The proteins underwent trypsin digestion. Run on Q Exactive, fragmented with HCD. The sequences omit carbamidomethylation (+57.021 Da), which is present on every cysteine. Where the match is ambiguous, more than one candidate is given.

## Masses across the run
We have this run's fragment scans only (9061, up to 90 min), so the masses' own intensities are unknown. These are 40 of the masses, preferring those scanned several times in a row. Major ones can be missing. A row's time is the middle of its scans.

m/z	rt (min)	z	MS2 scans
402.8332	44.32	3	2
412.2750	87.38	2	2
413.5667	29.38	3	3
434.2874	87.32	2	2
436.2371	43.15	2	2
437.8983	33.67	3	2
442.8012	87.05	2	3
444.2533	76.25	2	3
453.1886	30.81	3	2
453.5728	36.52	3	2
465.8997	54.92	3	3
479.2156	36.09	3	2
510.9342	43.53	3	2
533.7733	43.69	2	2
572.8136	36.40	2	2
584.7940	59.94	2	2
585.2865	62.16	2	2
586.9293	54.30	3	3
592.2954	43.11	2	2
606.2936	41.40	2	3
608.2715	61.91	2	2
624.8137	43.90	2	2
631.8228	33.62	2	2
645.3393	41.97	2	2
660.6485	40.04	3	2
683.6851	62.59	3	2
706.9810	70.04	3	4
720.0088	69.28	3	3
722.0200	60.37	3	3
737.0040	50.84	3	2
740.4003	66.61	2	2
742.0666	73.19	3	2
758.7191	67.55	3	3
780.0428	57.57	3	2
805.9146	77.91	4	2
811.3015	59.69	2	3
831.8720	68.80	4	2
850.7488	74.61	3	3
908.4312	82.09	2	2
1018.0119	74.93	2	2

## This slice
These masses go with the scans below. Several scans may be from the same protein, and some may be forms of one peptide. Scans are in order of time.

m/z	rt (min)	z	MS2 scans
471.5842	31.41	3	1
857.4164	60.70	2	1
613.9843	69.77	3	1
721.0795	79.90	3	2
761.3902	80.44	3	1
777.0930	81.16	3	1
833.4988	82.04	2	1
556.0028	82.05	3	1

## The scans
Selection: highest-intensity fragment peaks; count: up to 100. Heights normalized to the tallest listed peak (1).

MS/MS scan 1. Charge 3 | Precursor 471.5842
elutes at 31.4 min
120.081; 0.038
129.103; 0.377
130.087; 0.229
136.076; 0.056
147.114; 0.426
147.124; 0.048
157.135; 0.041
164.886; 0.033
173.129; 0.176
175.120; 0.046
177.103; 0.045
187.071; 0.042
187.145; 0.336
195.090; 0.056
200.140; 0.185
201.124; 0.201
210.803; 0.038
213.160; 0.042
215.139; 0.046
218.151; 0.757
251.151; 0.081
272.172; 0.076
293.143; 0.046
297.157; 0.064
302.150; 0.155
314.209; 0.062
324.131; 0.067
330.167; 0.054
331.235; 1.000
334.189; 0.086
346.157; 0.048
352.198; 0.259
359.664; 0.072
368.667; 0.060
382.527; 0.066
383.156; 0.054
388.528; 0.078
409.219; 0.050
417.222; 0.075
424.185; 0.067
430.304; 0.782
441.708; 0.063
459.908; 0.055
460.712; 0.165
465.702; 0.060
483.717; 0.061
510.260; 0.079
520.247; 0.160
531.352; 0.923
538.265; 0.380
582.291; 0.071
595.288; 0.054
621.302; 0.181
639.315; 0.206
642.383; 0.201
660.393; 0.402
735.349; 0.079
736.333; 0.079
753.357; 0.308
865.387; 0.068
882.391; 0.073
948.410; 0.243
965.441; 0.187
Peak identities:
* 147.114 = y1
* 218.151 = y2
* 331.235 = y3
* 430.304 = y4
* 531.352 = y5
* 660.393 = y6
* 215.139 = b2
* 352.198 = b3
* 409.219 = b4
* 538.265 = b5
* 639.315 = b6
* 753.357 = b7
* 882.391 = b8
* 441.708 = b8²⁺
* 129.103 = y1-H2O
* 130.087 = y1-NH3
* 200.140 = y2-H2O
* 201.124 = y2-NH3
* 314.209 = y3-NH3
* 642.383 = y6-H2O
* 334.189 = b3-H2O
* 520.247 = b5-H2O
* 621.302 = b6-H2O
* 735.349 = b7-H2O
* 736.333 = b7-NH3
* 368.667 = b7-NH3²⁺
* 965.441 = b9-H2O
* 483.717 = b9-NH3²⁺
* 187.145 = a2
* 187.071 = int GE
* 195.090 = int HG
* 213.160 = int VL
* 251.151 = int LH
* 324.131 = int HGE
* 330.167 = int ETV
Candidate peptides:
1. TLHGETNETVLAK - 0.99

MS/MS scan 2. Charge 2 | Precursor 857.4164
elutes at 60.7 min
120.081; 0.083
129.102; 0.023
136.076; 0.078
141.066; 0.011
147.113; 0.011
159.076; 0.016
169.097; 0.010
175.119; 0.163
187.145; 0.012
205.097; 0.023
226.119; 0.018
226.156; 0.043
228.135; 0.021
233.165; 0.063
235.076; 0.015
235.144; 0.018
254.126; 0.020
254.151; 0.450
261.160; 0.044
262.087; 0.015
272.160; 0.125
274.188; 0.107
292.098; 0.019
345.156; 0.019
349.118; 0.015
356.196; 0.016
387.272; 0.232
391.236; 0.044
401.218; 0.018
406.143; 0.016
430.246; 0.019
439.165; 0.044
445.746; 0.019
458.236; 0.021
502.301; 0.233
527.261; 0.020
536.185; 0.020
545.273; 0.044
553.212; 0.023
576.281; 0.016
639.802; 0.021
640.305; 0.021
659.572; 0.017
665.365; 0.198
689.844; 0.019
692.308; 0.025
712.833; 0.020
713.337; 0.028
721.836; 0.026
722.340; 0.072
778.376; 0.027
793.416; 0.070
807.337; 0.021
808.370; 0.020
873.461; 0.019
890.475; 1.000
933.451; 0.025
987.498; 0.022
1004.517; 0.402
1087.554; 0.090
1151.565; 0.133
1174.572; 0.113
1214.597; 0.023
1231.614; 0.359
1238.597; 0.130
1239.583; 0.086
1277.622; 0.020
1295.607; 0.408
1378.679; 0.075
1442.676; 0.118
Peak identities:
* 175.119 = y1
* 274.188 = y2
* 387.272 = y3
* 502.301 = y4
* 665.365 = y5
* 793.416 = y6
* 890.475 = y7
* 445.746 = y7²⁺
* 1004.517 = y8
* 1151.565 = y9
* 576.281 = y9²⁺
* 1238.597 = y10
* 1295.607 = y11
* 1442.676 = y12
* 721.836 = y12²⁺
* 778.376 = y13²⁺
* 159.076 = b2
* 272.160 = b3
* 873.461 = y7-NH3
* 987.498 = y8-NH3
* 1087.554 = y9-CH4SO
* 1231.614 = y11-CH4SO
* 639.802 = y11-NH3²⁺
* 1378.679 = y12-CH4SO
* 689.844 = y12-CH4SO²⁺
* 712.833 = y12-H2O²⁺
* 713.337 = y12-NH3²⁺
* 141.066 = b2-H2O
* 254.151 = b3-H2O
* 401.218 = b4-H2O
* 458.236 = b5-H2O
* 545.273 = b6-H2O
* 692.308 = b7-H2O
* 807.337 = b8-NH3
* 205.097 = int FG
* 226.119 = int PQ
* 233.165 = int LF-CO
* 235.076 = int SM(ox)
* 261.160 = int LF
* 262.087 = int M(ox)N
* 292.098 = int GSM(ox)
* 349.118 = int SM(ox)N
* 406.143 = int GSM(ox)N
* 439.165 = int FGSM(ox)
* 120.081 = imm(F)
* 136.076 = imm(Y)
* 640.305 = y11-NH3²⁺ isotope
Candidate peptides:
1. GTLFGSM(ox)NPQYDIVR - 0.99

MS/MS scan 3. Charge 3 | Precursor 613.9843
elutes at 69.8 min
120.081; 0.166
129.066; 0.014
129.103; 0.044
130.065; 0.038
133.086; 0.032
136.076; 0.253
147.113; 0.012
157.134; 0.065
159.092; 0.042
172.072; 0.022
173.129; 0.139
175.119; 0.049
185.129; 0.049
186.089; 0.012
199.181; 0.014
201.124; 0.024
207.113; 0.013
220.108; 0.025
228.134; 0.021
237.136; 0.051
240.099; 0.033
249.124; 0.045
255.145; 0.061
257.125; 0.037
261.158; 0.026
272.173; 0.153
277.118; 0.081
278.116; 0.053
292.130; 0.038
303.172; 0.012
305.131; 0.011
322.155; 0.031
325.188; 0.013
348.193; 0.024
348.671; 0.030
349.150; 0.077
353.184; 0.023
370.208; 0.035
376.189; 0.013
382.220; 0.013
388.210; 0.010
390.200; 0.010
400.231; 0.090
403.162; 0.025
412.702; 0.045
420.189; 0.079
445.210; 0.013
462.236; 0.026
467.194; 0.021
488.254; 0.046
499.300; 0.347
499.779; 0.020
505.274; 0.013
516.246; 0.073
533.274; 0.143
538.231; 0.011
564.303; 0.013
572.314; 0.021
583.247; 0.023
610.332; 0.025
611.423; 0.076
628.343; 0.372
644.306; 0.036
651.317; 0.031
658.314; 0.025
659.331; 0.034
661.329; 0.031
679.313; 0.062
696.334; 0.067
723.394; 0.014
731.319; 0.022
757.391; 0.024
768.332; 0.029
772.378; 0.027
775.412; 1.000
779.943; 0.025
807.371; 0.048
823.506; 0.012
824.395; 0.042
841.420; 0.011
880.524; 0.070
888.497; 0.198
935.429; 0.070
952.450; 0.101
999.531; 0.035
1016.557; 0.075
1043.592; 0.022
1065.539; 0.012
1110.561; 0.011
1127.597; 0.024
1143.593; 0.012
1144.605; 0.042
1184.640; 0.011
Peak identities:
* 175.119 = y1
* 272.173 = y2
* 400.231 = y3
* 499.300 = y4
* 628.343 = y5
* 775.412 = y6
* 388.210 = y6²⁺
* 888.497 = y7
* 1016.557 = y8
* 1144.605 = y9
* 185.129 = b2
* 348.193 = b3
* 462.236 = b4
* 533.274 = b5
* 696.334 = b6
* 824.395 = b7
* 952.450 = b8
* 1065.539 = b9
* 255.145 = y2-NH3
* 382.220 = y3-H2O
* 610.332 = y5-H2O
* 999.531 = y8-NH3
* 499.779 = y8-H2O²⁺
* 1127.597 = y9-NH3
* 564.303 = y9-NH3²⁺
* 445.210 = b4-NH3
* 516.246 = b5-NH3
* 679.313 = b6-NH3
* 807.371 = b7-NH3
* 935.429 = b8-NH3
* 157.134 = a2
* 505.274 = a5
* 186.089 = int NA
* 228.134 = int VQ
* 249.124 = int FE-CO
* 257.125 = int QQ
* 261.158 = int IF
* 277.118 = int FE
* 278.116 = int YN
* 292.130 = int YQ
* 325.188 = int VQP
* 349.150 = int AYN
* 370.208 = int QQI
* 376.189 = int FEV
* 390.200 = int IFE
* 420.189 = int YQQ
* 120.081 = imm(F)
* 136.076 = imm(Y)
Candidate peptides:
1. LAYNAYQQIFEVQPR - 0.99

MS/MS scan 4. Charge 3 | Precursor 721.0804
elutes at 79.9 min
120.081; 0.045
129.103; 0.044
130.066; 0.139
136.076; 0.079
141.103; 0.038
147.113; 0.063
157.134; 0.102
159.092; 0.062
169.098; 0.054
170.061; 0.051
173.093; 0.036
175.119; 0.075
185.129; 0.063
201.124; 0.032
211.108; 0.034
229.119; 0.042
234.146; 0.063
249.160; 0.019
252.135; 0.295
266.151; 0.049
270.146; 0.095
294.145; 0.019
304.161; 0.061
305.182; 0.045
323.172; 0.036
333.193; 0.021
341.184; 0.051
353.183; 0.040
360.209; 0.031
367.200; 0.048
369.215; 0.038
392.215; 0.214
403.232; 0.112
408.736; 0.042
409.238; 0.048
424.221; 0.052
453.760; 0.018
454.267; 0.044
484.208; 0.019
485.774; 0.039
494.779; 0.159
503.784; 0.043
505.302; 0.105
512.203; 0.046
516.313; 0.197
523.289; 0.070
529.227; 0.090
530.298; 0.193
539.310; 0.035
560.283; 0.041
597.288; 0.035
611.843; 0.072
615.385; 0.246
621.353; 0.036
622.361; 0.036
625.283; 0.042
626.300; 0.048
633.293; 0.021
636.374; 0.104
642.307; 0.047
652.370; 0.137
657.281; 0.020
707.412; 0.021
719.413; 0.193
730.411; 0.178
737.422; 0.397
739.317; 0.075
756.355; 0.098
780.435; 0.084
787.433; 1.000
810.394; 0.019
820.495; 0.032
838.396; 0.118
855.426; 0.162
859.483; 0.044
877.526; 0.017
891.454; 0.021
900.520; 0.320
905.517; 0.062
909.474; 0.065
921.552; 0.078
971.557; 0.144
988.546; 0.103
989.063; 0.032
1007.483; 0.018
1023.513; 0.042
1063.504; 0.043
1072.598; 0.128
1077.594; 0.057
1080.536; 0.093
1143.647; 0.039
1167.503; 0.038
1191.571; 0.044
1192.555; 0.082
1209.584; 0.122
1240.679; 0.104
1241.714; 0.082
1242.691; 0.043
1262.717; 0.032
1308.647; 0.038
Peak identities:
* 175.119 = y1
* 304.161 = y2
* 403.232 = y3
* 516.313 = y4
* 615.385 = y5
* 730.411 = y6
* 787.433 = y7
* 900.520 = y8
* 971.557 = y9
* 1072.598 = y10
* 1143.647 = y11
* 989.063 = y20²⁺
* 185.129 = b2
* 707.412 = b8
* 820.495 = b9
* 921.552 = b10
* 611.843 = y12-H2O²⁺
* 157.134 = a2
* 252.135 = int PAT-H2O
* 266.151 = int PPA
* 270.146 = int PAT
* 341.184 = int PATA
* 367.200 = int PPAT
* 424.221 = int PPATG
* 454.267 = int PATAL
* 523.289 = int PPATGV
Candidate peptides:
1. ALPPATGVLTPATALGDVLVER - 0.99

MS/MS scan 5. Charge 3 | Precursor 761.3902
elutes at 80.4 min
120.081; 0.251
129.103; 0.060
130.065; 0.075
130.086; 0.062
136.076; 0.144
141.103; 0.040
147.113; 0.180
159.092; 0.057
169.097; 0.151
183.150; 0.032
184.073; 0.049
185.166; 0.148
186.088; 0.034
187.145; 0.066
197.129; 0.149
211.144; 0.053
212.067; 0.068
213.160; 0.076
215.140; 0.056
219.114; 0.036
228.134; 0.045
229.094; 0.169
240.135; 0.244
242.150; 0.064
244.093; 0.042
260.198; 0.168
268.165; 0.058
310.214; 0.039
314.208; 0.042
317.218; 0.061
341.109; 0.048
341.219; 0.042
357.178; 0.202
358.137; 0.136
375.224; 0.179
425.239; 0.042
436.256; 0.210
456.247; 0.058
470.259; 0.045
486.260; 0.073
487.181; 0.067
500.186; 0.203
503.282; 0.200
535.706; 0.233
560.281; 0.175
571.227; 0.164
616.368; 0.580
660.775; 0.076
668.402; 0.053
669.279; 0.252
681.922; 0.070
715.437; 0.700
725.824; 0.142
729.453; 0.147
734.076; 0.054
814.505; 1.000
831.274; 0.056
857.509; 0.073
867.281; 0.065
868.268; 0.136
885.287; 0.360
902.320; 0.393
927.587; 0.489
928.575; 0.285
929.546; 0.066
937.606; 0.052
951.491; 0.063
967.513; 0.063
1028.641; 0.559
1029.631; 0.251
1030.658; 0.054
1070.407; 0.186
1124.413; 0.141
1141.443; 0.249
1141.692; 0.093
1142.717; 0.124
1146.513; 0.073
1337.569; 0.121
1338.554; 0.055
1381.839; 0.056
Peak identities:
* 147.113 = y1
* 260.198 = y2
* 375.224 = y3
* 503.282 = y4
* 616.368 = y5
* 715.437 = y6
* 814.505 = y7
* 927.587 = y8
* 1028.641 = y9
* 229.094 = b2
* 358.137 = b3
* 487.181 = b4
* 831.274 = b7
* 902.320 = b8
* 1070.407 = b10
* 1141.443 = b11
* 129.103 = y1-H2O
* 130.086 = y1-NH3
* 486.260 = y4-NH3
* 681.922 = y13-H2O²⁺
* 212.067 = b2-NH3
* 341.109 = b3-NH3
* 885.287 = b8-NH3
* 1124.413 = b11-NH3
* 1337.569 = b13-H2O
* 1338.554 = b13-NH3
* 141.103 = int AP-CO
* 169.097 = int AP
* 185.166 = int LV-CO
* 187.145 = int LT-CO
* 197.129 = int LT-H2O
* 213.160 = int LV
* 215.140 = int LT
* 240.135 = int APA
* 242.150 = int LQ
* 244.093 = int NE
* 314.208 = int TLV
* 341.219 = int VLQ
* 357.178 = int LQD
* 456.247 = int VLQD
* 470.259 = int LQDI
Candidate peptides:
1. NNEENDDAPAALTLVVLQDIK - 0.99

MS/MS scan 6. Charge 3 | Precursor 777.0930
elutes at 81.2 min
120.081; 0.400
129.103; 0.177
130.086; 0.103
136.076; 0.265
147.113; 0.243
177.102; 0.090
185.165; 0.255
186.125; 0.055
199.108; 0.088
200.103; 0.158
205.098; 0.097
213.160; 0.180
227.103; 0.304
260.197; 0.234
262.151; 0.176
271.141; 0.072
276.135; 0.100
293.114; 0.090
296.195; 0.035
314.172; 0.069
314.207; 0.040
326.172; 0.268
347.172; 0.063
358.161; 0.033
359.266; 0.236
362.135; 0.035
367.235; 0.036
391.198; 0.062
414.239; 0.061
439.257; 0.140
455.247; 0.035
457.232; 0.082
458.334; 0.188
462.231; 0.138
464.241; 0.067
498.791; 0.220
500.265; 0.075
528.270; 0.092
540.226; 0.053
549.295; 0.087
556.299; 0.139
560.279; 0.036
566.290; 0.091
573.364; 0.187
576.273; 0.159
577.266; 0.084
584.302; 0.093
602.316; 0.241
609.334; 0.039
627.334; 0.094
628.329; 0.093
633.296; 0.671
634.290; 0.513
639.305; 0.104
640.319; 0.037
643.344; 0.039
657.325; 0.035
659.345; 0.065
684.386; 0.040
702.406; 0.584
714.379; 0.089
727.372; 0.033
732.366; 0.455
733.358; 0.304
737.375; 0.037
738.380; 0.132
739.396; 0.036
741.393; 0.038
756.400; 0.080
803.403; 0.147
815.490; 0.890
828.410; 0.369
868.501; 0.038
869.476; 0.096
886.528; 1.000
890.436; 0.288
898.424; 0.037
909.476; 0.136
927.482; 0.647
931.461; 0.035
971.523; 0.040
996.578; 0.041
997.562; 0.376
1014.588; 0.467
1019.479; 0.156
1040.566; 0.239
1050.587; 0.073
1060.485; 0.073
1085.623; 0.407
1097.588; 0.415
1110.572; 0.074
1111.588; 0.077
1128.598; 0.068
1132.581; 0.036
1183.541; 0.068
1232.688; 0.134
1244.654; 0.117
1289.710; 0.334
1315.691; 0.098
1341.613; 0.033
Peak identities:
* 147.113 = y1
* 260.197 = y2
* 359.266 = y3
* 458.334 = y4
* 573.364 = y5
* 702.406 = y6
* 815.490 = y7
* 886.528 = y8
* 1014.588 = y9
* 1085.623 = y10
* 1232.688 = y11
* 1289.710 = y12
* 186.125 = b2
* 414.239 = b4
* 602.316 = b6
* 828.410 = b8
* 927.482 = b9
* 464.241 = b9²⁺
* 1040.566 = b10
* 1097.588 = b11
* 549.295 = b11²⁺
* 1244.654 = b12
* 1315.691 = b13
* 129.103 = y1-H2O
* 130.086 = y1-NH3
* 684.386 = y6-H2O
* 996.578 = y9-H2O
* 997.562 = y9-NH3
* 498.791 = y9-H2O²⁺
* 199.108 = b4-NH3²⁺
* 584.302 = b6-H2O
* 909.476 = b9-H2O
* 177.102 = int GF-CO
* 185.165 = int VI-CO
* 200.103 = int AQ
* 205.098 = int GF
* 213.160 = int VI
* 227.103 = int PE
* 271.141 = int AQA
* 276.135 = int GFA
* 314.172 = int ALE
* 326.172 = int PEV
* 347.172 = int FAQ
* 358.161 = int LED
* 439.257 = int PEVI
* 457.232 = int LEDV
* 643.344 = int PEVIGF
* 120.081 = imm(F)
Candidate peptides:
1. GKLDSTPEVIGFAQALEDVVIK - 0.99

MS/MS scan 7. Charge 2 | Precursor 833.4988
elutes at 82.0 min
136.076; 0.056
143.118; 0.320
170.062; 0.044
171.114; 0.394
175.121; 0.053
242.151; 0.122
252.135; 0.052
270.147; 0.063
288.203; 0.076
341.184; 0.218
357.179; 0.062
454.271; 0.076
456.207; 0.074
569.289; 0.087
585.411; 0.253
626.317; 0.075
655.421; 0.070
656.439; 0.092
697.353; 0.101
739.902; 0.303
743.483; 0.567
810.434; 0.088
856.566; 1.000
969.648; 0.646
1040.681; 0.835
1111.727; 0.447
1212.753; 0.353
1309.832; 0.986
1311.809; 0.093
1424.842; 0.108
Peak identities:
* 175.121 = y1
* 288.203 = y2
* 585.411 = y5
* 656.439 = y6
* 743.483 = y7
* 856.566 = y8
* 969.648 = y9
* 1040.681 = y10
* 1111.727 = y11
* 1212.753 = y12
* 1309.832 = y13
* 655.421 = y13²⁺
* 1424.842 = y14
* 171.114 = b2
* 242.151 = b3
* 357.179 = b4
* 626.317 = b7
* 697.353 = b8
* 810.434 = b9
* 143.118 = a2
* 252.135 = int PTA-H2O
* 270.147 = int PTA
* 341.184 = int PTAA
* 454.271 = int PTAAI
Candidate peptides:
1. GIADPTAAILSAALLLR - 0.99

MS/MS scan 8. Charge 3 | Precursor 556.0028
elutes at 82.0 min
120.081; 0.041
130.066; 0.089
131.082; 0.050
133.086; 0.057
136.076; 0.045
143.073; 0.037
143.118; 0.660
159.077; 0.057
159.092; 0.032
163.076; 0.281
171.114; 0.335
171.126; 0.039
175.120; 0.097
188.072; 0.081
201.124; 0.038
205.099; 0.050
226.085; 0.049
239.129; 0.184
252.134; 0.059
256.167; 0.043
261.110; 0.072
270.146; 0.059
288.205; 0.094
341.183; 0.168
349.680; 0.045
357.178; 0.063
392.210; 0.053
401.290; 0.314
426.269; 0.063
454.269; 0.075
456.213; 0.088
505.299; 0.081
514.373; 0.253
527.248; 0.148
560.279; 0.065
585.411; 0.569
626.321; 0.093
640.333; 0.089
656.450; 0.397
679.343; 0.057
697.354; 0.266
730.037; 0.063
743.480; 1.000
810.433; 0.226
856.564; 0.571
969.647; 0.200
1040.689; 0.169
Same neutral mass as scan 7, at another charge and at about the same time. The peaks in common include that scan's y1, y2, y5, y6, y7, y8, y9 and y10.
Peak identities:
* 175.120 = y1
* 288.205 = y2
* 401.290 = y3
* 514.373 = y4
* 585.411 = y5
* 656.450 = y6
* 743.480 = y7
* 856.564 = y8
* 969.647 = y9
* 1040.689 = y10
* 171.114 = b2
* 357.178 = b4
* 626.321 = b7
* 697.354 = b8
* 810.433 = b9
* 679.343 = b8-H2O
* 143.118 = a2
* 131.082 = int SA-CO
* 159.077 = int SA
* 201.124 = int LS
* 252.134 = int PTA-H2O
* 256.167 = int AAI
* 270.146 = int PTA
* 341.183 = int PTAA
* 454.269 = int PTAAI
Candidate peptides:
1. GIADPTAAILSAALLLR - 0.99

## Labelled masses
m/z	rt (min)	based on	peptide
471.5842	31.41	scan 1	TLHGETNETVLAK
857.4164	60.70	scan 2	GTLFGSM(ox)NPQYDIVR
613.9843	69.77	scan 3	LAYNAYQQIFEVQPR
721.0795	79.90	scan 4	ALPPATGVLTPATALGDVLVER
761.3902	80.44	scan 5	NNEENDDAPAALTLVVLQDIK
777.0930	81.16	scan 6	GKLDSTPEVIGFAQALEDVVIK
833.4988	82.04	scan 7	GIADPTAAILSAALLLR
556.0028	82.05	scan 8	GIADPTAAILSAALLLR